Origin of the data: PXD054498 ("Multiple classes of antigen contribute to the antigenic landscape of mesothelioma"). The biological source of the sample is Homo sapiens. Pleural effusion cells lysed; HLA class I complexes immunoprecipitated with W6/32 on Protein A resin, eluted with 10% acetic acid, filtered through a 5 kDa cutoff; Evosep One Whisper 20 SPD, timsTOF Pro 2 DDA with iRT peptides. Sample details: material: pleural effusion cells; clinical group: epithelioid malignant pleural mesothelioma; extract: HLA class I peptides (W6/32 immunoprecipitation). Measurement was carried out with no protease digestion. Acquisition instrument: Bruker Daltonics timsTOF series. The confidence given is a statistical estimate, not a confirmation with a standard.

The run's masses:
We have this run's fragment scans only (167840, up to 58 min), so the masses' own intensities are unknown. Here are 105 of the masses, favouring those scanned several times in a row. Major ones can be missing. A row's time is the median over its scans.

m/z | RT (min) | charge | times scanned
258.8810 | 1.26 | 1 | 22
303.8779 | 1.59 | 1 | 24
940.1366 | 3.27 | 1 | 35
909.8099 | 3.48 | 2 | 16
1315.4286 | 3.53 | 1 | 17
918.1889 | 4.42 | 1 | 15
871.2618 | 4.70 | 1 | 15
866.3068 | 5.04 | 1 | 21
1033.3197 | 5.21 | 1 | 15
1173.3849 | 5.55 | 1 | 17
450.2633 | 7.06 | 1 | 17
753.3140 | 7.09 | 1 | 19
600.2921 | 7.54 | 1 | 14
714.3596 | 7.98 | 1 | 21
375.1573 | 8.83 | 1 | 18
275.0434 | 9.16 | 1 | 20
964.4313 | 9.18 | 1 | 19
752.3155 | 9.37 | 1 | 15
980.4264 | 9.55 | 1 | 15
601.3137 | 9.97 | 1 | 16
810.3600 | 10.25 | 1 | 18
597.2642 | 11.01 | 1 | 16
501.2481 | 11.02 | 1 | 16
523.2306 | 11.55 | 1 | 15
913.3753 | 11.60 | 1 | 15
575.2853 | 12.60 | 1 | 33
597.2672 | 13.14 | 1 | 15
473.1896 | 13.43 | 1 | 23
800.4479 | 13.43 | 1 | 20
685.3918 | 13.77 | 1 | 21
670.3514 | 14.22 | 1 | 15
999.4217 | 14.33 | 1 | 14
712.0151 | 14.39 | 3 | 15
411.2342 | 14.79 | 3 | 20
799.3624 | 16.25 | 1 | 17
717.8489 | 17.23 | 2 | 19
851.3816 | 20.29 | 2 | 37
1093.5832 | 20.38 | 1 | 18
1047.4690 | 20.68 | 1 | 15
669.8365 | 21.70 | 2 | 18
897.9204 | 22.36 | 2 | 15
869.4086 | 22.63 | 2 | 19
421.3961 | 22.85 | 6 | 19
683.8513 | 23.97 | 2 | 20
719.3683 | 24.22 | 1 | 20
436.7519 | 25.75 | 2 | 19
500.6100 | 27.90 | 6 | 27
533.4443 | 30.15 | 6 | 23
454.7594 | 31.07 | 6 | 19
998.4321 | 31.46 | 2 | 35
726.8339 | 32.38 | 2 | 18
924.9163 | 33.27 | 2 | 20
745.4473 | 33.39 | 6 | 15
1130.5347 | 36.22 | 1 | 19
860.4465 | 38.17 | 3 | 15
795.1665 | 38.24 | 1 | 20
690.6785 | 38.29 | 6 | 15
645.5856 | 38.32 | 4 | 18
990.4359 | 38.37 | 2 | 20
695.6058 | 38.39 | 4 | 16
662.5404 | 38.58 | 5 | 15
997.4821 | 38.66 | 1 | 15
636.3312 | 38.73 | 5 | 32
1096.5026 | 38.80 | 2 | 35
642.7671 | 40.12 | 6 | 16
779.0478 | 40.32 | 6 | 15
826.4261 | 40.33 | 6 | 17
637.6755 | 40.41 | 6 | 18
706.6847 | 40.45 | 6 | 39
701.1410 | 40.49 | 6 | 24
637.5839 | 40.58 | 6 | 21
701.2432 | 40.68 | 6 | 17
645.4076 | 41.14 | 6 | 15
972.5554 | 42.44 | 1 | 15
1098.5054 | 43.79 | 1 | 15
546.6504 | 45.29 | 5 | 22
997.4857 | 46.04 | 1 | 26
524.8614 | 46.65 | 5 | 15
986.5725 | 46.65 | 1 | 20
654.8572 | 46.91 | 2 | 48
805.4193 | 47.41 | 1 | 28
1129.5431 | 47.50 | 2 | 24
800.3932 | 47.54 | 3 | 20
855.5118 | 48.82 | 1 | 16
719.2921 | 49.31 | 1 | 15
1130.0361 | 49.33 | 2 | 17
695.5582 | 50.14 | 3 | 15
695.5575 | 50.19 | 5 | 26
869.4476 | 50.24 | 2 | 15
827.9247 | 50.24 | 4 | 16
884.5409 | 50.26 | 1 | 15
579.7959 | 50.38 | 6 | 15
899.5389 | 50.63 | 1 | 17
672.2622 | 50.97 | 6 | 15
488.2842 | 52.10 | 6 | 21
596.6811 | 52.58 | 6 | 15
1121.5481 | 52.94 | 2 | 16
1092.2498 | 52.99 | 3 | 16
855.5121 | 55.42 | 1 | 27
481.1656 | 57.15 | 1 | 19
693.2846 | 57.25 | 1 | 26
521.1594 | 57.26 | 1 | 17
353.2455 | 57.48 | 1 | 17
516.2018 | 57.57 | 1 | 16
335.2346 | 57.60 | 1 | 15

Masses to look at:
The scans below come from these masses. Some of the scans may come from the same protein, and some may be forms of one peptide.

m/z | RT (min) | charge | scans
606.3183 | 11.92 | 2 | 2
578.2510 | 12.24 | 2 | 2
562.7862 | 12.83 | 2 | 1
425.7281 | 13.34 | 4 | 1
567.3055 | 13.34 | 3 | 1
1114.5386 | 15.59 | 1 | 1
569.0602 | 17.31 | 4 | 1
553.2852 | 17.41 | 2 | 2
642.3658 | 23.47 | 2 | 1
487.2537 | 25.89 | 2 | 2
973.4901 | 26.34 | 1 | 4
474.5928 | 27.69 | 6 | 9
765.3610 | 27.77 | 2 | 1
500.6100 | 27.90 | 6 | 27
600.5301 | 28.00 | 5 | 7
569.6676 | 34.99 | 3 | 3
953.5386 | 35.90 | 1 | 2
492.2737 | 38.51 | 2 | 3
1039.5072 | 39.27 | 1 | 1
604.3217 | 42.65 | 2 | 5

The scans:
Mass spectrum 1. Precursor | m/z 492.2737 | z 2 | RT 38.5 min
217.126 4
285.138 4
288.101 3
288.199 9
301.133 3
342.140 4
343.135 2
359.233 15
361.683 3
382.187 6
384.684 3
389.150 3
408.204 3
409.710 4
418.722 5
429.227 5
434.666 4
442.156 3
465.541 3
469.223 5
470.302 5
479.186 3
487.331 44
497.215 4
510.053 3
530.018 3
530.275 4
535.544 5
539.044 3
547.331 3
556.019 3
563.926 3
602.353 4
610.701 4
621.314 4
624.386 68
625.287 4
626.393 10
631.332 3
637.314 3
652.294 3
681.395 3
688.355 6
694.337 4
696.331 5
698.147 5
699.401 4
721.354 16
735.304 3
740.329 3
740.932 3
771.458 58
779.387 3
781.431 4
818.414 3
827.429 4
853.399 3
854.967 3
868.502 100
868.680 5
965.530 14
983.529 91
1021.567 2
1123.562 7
Candidate: DPFHKAIR (confident)
Source protein: Large ribosomal subunit protein eL15 (RPL15, P61313)
Matched peaks:
- 288.20: y2
- 342.14: b3-18
- 359.23: y3
- 382.19: int. PFH
- 470.30: y4-17
- 479.19: b4-18
- 487.33: y4
- 497.22: b4
- 624.39: y5
- 625.29: b5
- 696.33: b6
- 771.46: y6
- 868.50: y7
- 983.53: precursor

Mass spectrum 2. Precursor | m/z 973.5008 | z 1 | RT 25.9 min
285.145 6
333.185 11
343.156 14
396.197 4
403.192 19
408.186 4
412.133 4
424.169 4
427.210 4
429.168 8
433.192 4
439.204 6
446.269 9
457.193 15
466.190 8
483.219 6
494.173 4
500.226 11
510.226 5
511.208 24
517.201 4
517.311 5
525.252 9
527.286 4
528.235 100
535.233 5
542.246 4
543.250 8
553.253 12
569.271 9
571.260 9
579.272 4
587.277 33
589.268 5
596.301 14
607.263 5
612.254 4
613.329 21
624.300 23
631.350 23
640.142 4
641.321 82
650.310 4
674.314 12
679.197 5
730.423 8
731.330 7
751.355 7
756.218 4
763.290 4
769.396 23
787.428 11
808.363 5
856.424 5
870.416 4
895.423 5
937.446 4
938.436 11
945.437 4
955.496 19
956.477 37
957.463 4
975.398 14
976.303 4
Candidate: NEVNAIKW (confident)
Source protein: F-box-like/WD repeat-containing protein TBL1Y (TBL1Y, Q9BQ87) (or a close relative)
Matched peaks:
- 333.19: y2
- 343.16: b3
- 439.20: b4-18
- 446.27: y3
- 457.19: b4
- 510.23: b5-18
- 511.21: b5-17
- 517.31: y4
- 528.24: b5
- 613.33: a6
- 624.30: b6-17
- 631.35: y5
- 641.32: b6
- 730.42: y6
- 769.40: b7
- 955.50: precursor-18
- 956.48: precursor-17

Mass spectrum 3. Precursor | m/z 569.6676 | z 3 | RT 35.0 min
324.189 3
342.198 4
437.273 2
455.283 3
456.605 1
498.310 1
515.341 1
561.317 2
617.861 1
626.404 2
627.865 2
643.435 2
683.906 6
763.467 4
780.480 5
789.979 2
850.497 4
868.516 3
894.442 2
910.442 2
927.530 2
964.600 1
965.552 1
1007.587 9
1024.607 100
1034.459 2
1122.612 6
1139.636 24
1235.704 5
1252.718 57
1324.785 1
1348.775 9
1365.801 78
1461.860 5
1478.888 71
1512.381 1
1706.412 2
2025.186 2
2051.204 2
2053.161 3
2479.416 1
Candidate: EVILIDPFHKAIRR (confident)
Source protein: Large ribosomal subunit protein eL15 (RPL15, P61313)
Matched peaks:
- 324.19: b3-18
- 342.20: b3
- 437.27: b4-18
- 455.28: b4
- 498.31: y4-17
- 515.34: y4
- 561.32: y9-18^2
- 617.86: y10-18^2
- 626.40: y5-17
- 643.44: y5
- 763.47: y6-17
- 780.48: y6
- 1007.59: y8-17
- 1024.61: y8
- 1122.61: y9-17
- 1139.64: y9
- 1235.70: y10-17
- 1252.72: y10
- 1348.78: y11-17
- 1365.80: y11
- 1461.86: y12-17
- 1478.89: y12

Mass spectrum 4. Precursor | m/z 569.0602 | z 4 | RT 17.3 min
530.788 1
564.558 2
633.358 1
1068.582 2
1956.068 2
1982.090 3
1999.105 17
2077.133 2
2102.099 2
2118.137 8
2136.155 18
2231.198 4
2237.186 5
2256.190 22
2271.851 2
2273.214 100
Candidate: HHTIGGSRRAAWRRRNTLQ (tentative)
Source protein: Large ribosomal subunit protein eL15 (RPL15, P61313), if the peptide is right
Matched peaks:
- 564.56: precursor-18^4
- 633.36: y16^3
- 1068.58: y18^2
- 1982.09: y17-17
- 1999.11: y17
- 2118.14: y18-18
- 2136.16: y18
- 2273.21: precursor

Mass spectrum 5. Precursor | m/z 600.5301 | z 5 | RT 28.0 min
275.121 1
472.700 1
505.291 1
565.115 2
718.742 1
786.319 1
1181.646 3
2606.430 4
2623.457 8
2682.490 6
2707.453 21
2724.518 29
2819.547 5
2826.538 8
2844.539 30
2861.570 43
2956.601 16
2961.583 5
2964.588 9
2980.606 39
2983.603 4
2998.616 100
Candidate: HHTIGGSRRAAWRRRNTLQLHRYR (tentative)
Source protein: Large ribosomal subunit protein eL15 (RPL15, P61313), if the peptide is right
Matched peaks:
- 275.12: b2
- 2606.43: y21-17
- 2623.46: y21
- 2707.45: y22-17
- 2724.52: y22
- 2844.54: y23-17
- 2861.57: y23
- 2998.62: precursor

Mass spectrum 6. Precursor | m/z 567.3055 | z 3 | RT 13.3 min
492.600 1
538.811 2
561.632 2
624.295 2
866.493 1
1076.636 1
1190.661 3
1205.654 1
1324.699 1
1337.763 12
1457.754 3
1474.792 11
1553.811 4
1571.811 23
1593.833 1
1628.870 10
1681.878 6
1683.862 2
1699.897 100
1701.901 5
Candidate: AGPHFNPLSRKHGGPK (confident)
Source protein: Superoxide dismutase [Cu-Zn] (SOD1, P00441)
Matched peaks:
- 538.81: y10^2
- 561.63: precursor-17^3
- 624.30: b6
- 866.49: y8
- 1076.64: y10
- 1190.66: y11
- 1205.65: b11
- 1324.70: b12-18
- 1337.76: y12
- 1457.75: y13-17
- 1474.79: y13
- 1553.81: b15
- 1571.81: y14
- 1628.87: y15
- 1699.90: precursor

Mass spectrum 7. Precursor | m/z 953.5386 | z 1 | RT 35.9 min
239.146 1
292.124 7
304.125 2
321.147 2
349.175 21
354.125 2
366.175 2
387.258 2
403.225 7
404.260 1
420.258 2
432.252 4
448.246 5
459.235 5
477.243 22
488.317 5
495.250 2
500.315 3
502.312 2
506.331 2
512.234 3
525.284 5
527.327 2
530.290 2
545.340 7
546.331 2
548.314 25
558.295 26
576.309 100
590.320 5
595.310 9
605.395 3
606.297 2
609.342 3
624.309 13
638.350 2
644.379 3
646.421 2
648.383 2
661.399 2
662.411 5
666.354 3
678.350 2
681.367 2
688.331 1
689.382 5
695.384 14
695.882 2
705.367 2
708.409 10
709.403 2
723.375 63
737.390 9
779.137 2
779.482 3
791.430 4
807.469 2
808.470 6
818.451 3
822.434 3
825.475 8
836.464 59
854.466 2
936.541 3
Candidate: GAYGKVFLV (fairly confident)
Source protein: Ribosomal protein S6 kinase alpha-5 (RPS6KA5, O75582) (or a close relative)
Matched peaks:
- 292.12: b3
- 432.25: int. GKVF
- 448.25: int. YGKV
- 459.24: b5-18
- 477.24: b5
- 488.32: int. KVFL
- 548.31: a6
- 558.30: b6-18
- 576.31: b6
- 605.40: y5
- 662.41: y6
- 695.38: a7
- 705.37: b7-18
- 723.38: b7
- 808.47: y7-17
- 818.45: b8-18
- 825.48: y7
- 836.46: b8

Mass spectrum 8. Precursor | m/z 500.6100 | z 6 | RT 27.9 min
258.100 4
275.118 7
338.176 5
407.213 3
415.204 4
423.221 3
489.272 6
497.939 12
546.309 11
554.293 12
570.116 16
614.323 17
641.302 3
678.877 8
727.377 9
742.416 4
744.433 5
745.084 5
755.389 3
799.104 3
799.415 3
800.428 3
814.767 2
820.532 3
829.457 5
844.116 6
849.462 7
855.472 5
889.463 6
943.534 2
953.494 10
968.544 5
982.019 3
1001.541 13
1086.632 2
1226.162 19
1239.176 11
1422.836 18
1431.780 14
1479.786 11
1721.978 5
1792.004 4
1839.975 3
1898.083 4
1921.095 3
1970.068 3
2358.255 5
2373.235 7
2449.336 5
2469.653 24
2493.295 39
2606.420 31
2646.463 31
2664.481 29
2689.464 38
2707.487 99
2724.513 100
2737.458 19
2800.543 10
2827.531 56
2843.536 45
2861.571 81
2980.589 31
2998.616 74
Candidate: HHTIGGSRRAAWRRRNTLQLHRYR (fairly confident)
Source protein: Large ribosomal subunit protein eL15 (RPL15, P61313)
Matched peaks:
- 275.12: b2
- 338.18: y2
- 415.20: b8-17^2
- 489.27: b4
- 614.32: y4-17
- 678.88: y10^2
- 727.38: y5-17
- 744.43: y5
- 855.47: y6-17
- 968.54: y7-17
- 1086.63: y8
- 1422.84: y23-17^2
- 2493.30: y20-17
- 2606.42: y21-17
- 2707.49: y22-17
- 2724.51: y22
- 2843.54: y23-18
- 2861.57: y23
- 2998.62: precursor

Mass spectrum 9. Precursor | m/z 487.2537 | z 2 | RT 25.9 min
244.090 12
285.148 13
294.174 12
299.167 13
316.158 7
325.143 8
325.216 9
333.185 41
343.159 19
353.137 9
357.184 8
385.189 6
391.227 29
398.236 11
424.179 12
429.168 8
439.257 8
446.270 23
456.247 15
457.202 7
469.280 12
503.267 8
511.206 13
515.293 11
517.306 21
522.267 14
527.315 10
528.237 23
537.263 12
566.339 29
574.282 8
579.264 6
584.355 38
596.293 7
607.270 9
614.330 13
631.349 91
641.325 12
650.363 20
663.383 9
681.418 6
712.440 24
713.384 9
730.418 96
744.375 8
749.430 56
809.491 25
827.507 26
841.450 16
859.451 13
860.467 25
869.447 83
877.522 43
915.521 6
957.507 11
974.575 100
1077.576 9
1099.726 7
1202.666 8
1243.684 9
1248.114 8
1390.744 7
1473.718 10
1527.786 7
Same neutral mass as scan 2, at another charge and at about the same time. Shared peaks include scan 2's b4, b5, b6, y2, y3, y4, y5 and y6.
Candidate: NEVNAIKW (confident)
Source protein: F-box-like/WD repeat-containing protein TBL1Y (TBL1Y, Q9BQ87) (or a close relative)
Matched peaks:
- 244.09: b2
- 285.15: int. VNA
- 299.17: int. NAI
- 316.16: y2-17
- 325.14: b3-18
- 333.19: y2
- 343.16: b3
- 398.24: int. VNAI
- 446.27: y3
- 457.20: b4
- 511.21: b5-17
- 517.31: y4
- 528.24: b5
- 614.33: y5-17
- 631.35: y5
- 641.33: b6
- 713.38: y6-17
- 730.42: y6
- 841.45: y7-18
- 859.45: y7

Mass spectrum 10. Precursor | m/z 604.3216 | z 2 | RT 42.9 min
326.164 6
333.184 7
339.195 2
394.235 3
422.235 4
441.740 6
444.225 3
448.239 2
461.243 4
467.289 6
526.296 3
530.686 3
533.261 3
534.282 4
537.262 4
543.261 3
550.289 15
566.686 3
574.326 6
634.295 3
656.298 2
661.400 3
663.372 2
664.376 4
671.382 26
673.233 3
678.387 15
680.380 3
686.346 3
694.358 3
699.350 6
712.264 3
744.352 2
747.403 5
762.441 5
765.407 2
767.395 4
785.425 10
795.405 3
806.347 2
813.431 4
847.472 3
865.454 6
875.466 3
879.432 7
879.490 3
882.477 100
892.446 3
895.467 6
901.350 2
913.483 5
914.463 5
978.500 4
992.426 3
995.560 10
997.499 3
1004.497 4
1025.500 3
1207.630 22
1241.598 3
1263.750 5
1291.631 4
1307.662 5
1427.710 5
Candidate: DPIPNPLQKW (confident)
Source protein: Tumor necrosis factor receptor superfamily member 1A (TNFRSF1A, P19438)
Matched peaks:
- 326.16: b3
- 333.18: y2
- 339.20: int. PLQ
- 422.24: int. PIPN
- 441.74: y7^2
- 444.23: y3-17
- 461.24: y3
- 467.29: int. PLQK
- 537.26: b5
- 550.29: int. PNPLQ
- 574.33: y4
- 634.30: b6
- 671.38: y5
- 678.39: int. PNPLQK
- 747.40: b7
- 785.43: y6
- 865.45: y7-17
- 875.47: b8
- 882.48: y7
- 978.50: y8-17
- 995.56: y8
- 1207.63: precursor

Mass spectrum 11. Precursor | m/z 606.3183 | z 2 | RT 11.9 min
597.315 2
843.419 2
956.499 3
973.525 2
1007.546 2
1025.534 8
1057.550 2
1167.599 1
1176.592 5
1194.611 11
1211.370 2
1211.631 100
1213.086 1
Candidate: HTIGGSRRAAW (tentative)
Source protein: Large ribosomal subunit protein eL15 (RPL15, P61313), if the peptide is right
Matched peaks:
- 597.32: precursor-18^2
- 843.42: y8-17
- 956.50: y9-17
- 973.53: y9
- 1007.55: b10
- 1057.55: y10-17
- 1211.63: precursor

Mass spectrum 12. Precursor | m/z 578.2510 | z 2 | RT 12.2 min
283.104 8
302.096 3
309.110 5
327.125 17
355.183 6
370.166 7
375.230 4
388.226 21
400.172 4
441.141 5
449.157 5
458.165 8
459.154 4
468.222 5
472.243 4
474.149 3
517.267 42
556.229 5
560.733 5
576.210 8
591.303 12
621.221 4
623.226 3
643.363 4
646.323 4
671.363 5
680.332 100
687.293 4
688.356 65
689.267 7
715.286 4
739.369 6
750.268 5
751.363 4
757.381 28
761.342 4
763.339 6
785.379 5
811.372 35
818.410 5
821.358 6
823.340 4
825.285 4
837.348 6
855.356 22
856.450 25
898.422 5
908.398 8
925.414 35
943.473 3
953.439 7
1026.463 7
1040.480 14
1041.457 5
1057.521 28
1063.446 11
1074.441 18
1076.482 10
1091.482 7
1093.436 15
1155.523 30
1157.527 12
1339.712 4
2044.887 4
Candidate: ETNMYEGVGR (confident)
Source protein: Prefoldin subunit 1 (PFDN1, O60925)
Matched peaks:
- 327.13: b3-18
- 388.23: y4
- 458.17: b4-18
- 459.15: b4-17
- 517.27: y5
- 621.22: b5-18
- 680.33: y6
- 750.27: b6-18
- 811.37: y7
- 908.40: y8-17
- 925.41: y8
- 1026.46: y9

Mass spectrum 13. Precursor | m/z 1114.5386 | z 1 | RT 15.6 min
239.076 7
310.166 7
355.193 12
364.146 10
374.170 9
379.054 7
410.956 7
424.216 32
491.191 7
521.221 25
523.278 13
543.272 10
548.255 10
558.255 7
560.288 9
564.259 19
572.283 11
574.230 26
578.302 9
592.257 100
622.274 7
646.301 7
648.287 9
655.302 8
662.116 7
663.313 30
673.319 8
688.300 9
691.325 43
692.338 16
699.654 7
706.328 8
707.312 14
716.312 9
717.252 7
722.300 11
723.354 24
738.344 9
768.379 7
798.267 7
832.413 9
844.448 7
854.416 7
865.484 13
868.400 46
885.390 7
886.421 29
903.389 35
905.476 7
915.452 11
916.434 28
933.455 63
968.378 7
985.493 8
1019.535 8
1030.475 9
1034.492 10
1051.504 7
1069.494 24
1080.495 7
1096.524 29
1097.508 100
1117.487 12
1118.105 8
Candidate: EVYEAVKNY (confident)
Source protein: Protein polybromo-1 (PBRM1, Q86U86)
Matched peaks:
- 364.15: int. YEA
- 424.22: y3
- 521.22: b4
- 523.28: y4
- 564.26: a5
- 592.26: b5
- 673.32: b6-18
- 691.33: b6
- 692.34: b6 13C
- 886.42: y7
- 905.48: a8
- 915.45: b8-18
- 916.43: b8-17
- 933.46: b8
- 985.49: y8
- 1096.52: precursor-18
- 1097.51: precursor-17

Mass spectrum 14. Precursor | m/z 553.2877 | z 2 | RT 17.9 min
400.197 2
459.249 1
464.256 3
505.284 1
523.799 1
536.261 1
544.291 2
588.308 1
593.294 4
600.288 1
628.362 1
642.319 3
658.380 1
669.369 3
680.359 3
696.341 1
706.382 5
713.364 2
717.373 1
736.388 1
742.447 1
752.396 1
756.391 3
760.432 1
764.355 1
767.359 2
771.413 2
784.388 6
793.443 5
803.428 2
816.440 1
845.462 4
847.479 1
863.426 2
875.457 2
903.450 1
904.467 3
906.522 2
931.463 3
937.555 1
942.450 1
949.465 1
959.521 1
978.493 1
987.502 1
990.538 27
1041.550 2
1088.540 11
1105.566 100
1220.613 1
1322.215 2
Candidate: DGARIEAAFR (confident)
Source protein: Serine/threonine-protein phosphatase PGAM5, mitochondrial (PGAM5, Q96HS1)
Matched peaks:
- 400.20: b4
- 464.26: y4
- 544.29: precursor-18^2
- 593.29: y5
- 642.32: b6
- 696.34: b7-17
- 706.38: y6
- 713.36: b7
- 756.39: a8
- 767.36: b8-17
- 784.39: b8
- 845.46: y7-17
- 903.45: a9
- 931.46: b9
- 990.54: y9
- 1105.57: precursor

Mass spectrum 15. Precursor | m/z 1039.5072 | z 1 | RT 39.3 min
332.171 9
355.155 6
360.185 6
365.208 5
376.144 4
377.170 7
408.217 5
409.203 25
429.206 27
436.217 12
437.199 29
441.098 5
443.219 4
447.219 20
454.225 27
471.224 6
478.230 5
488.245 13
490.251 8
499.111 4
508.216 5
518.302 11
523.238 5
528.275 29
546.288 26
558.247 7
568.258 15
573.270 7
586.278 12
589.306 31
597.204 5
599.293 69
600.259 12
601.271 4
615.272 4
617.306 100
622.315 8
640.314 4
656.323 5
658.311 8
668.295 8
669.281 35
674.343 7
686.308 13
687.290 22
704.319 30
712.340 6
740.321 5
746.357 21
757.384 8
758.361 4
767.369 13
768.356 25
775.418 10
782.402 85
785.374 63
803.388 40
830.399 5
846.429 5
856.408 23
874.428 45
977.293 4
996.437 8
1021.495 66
Candidate: QEPVYSVAF (confident)
Source protein: F-box-like/WD repeat-containing protein TBL1Y (TBL1Y, Q9BQ87) (or a close relative)
Matched peaks:
- 355.16: b3
- 360.19: int. PVY
- 436.22: b4-18
- 437.20: b4-17
- 447.22: int. PVYS
- 454.23: b4
- 546.29: int. PVYSV
- 568.26: y5-18
- 586.28: y5
- 600.26: b5-17
- 601.27: b5-17 13C
- 686.31: b6-18
- 687.29: b6-17
- 704.32: b6
- 782.40: y7
- 785.37: b7-18
- 803.39: b7
- 846.43: a8
- 856.41: b8-18
- 874.43: b8
- 1021.50: precursor-18

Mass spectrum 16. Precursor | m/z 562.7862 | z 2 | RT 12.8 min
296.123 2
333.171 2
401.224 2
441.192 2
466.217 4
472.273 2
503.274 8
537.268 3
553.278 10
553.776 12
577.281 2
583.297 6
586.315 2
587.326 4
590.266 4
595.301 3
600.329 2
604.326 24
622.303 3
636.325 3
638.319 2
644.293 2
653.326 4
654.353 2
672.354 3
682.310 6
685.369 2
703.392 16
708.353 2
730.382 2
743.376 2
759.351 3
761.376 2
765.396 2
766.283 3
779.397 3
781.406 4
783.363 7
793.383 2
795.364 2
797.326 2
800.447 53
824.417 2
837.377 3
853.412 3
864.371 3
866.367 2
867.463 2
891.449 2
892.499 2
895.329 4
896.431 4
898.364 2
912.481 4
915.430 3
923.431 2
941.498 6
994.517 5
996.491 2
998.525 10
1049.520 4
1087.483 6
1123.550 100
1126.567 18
Candidate: QTQTYGASRL (tentative); else AQGSPAAAAAAAPA (doubtful)
The evidence is split between these peptides.
Source protein: Potassium voltage-gated channel subfamily KQT member 2 (KCNQ2, O43526), if the peptide is right
Matched peaks, taking the likeliest candidate:
- 441.19: b4-18
- 503.27: y5
- 553.78: precursor-18^2
- 622.30: b5
- 837.38: b8
- 996.49: y9

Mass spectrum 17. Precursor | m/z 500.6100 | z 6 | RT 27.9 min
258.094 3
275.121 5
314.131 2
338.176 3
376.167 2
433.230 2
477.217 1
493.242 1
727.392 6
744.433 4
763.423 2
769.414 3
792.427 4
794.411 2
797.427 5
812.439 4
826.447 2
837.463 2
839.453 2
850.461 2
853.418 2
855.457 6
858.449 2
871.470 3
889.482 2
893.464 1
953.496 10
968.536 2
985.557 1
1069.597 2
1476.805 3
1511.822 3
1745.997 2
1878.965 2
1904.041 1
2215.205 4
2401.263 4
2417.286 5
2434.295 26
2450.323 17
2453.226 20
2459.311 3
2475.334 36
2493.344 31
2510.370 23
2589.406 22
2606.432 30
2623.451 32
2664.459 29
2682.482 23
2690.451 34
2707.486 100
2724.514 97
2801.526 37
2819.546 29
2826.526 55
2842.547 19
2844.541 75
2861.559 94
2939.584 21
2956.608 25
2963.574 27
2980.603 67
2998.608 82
Same precursor as scan 8 and at about the same time. Shared peaks include that scan's b2, y2, y5, y22 and y23.
Candidate: HHTIGGSRRAAWRRRNTLQLHRYR (fairly confident)
Source protein: Large ribosomal subunit protein eL15 (RPL15, P61313)
Matched peaks:
- 275.12: b2
- 338.18: y2
- 376.17: b3
- 493.24: b9-17^2
- 727.39: y5-17
- 744.43: y5
- 826.45: y12-17^2
- 837.46: y20^3
- 855.46: y6-17
- 968.54: y7-17
- 985.56: y7
- 1069.60: y8-17
- 2493.34: y20-17
- 2510.37: y20
- 2606.43: y21-17
- 2623.45: y21
- 2707.49: y22-17
- 2724.51: y22
- 2844.54: y23-17
- 2861.56: y23
- 2998.61: precursor

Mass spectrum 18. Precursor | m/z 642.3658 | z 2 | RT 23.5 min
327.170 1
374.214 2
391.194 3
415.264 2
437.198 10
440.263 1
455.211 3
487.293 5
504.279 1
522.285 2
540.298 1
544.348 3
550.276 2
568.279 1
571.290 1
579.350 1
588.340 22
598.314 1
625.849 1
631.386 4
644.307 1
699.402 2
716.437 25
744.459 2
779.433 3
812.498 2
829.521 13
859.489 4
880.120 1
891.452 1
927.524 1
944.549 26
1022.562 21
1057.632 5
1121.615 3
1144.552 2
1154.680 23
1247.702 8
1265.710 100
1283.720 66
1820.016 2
Candidate: EPIDLKTIAQR (confident)
Source protein: Protein polybromo-1 (PBRM1, Q86U86)
Matched peaks:
- 374.21: y3
- 415.26: y7^2
- 437.20: b4-18
- 455.21: b4
- 487.29: y4
- 550.28: b5-18
- 588.34: y5
- 699.40: y6-17
- 716.44: y6
- 779.43: b7-18
- 812.50: y7-17
- 829.52: y7
- 927.52: y8-17
- 944.55: y8
- 1057.63: y9
- 1154.68: y10
- 1283.72: precursor

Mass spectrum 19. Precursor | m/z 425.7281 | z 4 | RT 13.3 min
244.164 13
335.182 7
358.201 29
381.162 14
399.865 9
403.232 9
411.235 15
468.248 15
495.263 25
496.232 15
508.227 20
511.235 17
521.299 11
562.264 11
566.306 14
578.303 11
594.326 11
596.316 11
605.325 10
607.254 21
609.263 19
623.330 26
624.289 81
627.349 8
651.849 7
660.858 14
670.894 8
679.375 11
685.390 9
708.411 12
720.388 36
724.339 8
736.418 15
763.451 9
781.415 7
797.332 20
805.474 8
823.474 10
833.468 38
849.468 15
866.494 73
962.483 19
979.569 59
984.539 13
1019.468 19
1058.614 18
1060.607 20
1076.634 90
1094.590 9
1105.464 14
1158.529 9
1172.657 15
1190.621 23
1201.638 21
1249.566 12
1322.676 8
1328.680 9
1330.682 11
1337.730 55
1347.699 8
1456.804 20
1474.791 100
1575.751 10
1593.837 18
The same neutral mass as scan 6, at another charge and at about the same time. The peaks in common include that scan's b6, y8, y10 and y13.
Candidate: AGPHFNPLSRKHGGPK (confident)
Source protein: Superoxide dismutase [Cu-Zn] (SOD1, P00441)
Matched peaks:
- 244.16: y2
- 358.20: y4
- 495.26: y5
- 496.23: int. PHFN
- 594.33: b11-18^2
- 607.25: b6-17
- 624.29: b6
- 660.86: y12-17^2
- 849.47: y8-17
- 866.49: y8
- 979.57: y9
- 1058.61: y10-18
- 1076.63: y10
- 1172.66: y11-18
- 1337.73: y12
- 1456.80: y13-18
- 1474.79: y13

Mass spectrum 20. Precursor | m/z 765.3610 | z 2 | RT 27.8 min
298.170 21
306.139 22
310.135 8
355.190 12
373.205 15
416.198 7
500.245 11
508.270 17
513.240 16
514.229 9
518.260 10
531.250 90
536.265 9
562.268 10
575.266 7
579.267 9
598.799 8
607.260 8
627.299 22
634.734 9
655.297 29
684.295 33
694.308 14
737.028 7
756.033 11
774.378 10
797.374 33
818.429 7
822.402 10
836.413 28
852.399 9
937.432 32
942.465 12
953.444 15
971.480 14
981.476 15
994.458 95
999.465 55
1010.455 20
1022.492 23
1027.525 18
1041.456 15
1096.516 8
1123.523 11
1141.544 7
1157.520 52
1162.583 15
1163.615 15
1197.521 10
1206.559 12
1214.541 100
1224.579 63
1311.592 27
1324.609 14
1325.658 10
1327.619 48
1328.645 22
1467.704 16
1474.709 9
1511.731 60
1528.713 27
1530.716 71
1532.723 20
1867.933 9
Candidate: TTIGYGDKYPQTW (confident)
Source protein: Potassium voltage-gated channel subfamily KQT member 2 (KCNQ2, O43526)
Matched peaks:
- 298.17: b3-18
- 306.14: y2
- 355.19: b4-18
- 373.21: b4
- 416.20: y3-18
- 500.25: b9^2
- 508.27: a5
- 513.24: y4-18
- 514.23: y4-17
- 518.26: b5-18
- 531.25: y4
- 536.27: b5
- 575.27: b6-18
- 579.27: y9^2
- 655.30: y11-18^2
- 694.31: y5
- 822.40: y6
- 836.41: b8
- 937.43: y7
- 971.48: a9
- 981.48: b9-18
- 994.46: y8
- 999.47: b9
- 1096.52: b10
- 1157.52: y9
- 1197.52: y10-17
- 1206.56: b11-18
- 1214.54: y10
- 1224.58: b11
- 1325.66: b12
- 1327.62: y11

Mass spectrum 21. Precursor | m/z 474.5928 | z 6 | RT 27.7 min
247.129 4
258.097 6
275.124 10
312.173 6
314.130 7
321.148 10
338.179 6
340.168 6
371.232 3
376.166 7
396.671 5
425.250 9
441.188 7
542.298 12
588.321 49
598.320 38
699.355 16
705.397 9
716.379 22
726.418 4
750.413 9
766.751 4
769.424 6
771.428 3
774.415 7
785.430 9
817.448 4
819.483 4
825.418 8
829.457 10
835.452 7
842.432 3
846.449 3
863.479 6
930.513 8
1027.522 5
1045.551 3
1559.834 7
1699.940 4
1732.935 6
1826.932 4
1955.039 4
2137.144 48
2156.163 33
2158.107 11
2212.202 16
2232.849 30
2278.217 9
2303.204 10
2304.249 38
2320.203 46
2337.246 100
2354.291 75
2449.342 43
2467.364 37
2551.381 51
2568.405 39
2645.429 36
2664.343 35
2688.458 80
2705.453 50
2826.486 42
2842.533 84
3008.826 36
Against scan 8, the neutral mass is about 156.10 Da lighter. The peaks in common include that scan's b2. Shifted by that mass: scan 8's y5 to 588.32 (y4 here), y8 to 930.51 (y7 here), y22 to 2568.41 (y21 here), y23 to 2705.45 (y22 here).
Candidate: HHTIGGSRRAAWRRRNTLQLHRY (fairly confident)
Source protein: Large ribosomal subunit protein eL15 (RPL15, P61313)
Matched peaks:
- 247.13: a2
- 275.12: b2
- 321.15: y2-17
- 338.18: y2
- 376.17: b3
- 588.32: y4
- 699.36: y5-17
- 716.38: y5
- 785.43: y19^3
- 829.46: y6
- 930.51: y7
- 1027.52: y8-17
- 2337.25: y19-17
- 2354.29: y19
- 2449.34: y20-18
- 2467.36: y20
- 2551.38: y21-17
- 2568.41: y21
- 2688.46: y22-17
- 2705.45: y22
- 2842.53: precursor

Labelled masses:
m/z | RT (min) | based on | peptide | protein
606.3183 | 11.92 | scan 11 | HTIGGSRRAAW (uncertain) | RPL15, if the peptide is right
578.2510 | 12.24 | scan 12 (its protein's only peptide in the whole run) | ETNMYEGVGR | PFDN1 (rests on one peptide)
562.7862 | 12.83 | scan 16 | QTQTYGASRL (only a guess) | KCNQ2, if the peptide is right
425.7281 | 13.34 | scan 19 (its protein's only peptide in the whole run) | AGPHFNPLSRKHGGPK | SOD1 (rests on one peptide)
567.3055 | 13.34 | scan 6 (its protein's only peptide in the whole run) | AGPHFNPLSRKHGGPK | SOD1 (rests on one peptide)
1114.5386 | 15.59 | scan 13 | EVYEAVKNY | PBRM1
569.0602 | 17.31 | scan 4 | HHTIGGSRRAAWRRRNTLQ (uncertain) | RPL15, if the peptide is right
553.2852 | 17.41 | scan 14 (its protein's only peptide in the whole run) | DGARIEAAFR | PGAM5 (rests on one peptide)
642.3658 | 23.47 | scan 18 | EPIDLKTIAQR | PBRM1
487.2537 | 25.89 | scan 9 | NEVNAIKW | TBL1Y (or a close relative)
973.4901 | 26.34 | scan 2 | NEVNAIKW | TBL1Y (or a close relative)
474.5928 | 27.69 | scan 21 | HHTIGGSRRAAWRRRNTLQLHRY | RPL15
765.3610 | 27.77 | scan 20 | TTIGYGDKYPQTW | KCNQ2
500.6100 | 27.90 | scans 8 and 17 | HHTIGGSRRAAWRRRNTLQLHRYR | RPL15
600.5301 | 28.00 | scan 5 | HHTIGGSRRAAWRRRNTLQLHRYR (uncertain) | RPL15, if the peptide is right
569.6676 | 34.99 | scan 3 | EVILIDPFHKAIRR | RPL15
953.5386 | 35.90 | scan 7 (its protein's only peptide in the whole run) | GAYGKVFLV | RPS6KA5 (or a close relative) (rests on one peptide)
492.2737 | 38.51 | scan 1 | DPFHKAIR | RPL15
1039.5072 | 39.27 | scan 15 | QEPVYSVAF | TBL1Y (or a close relative)
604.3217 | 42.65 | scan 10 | DPIPNPLQKW | TNFRSF1A

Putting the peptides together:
- Scans 1, 3, 8, 17 and 21: 4 peptides of Large ribosomal subunit protein eL15 (RPL15, P61313). These scans cover residues 131-144 and 181-204 of its 204 residues. Scans 4, 5 and 11 may belong here too.
- Scans 2, 9 and 15: 2 peptides of F-box-like/WD repeat-containing protein TBL1Y (TBL1Y, Q9BQ87). These scans cover residues 360-367 and 452-460 of its 522 residues. Each could also come from a close relative.
- Scans 13 and 18: 2 peptides of Protein polybromo-1 (PBRM1, Q86U86). These scans cover residues 226-236 and 664-672 of its 1689 residues.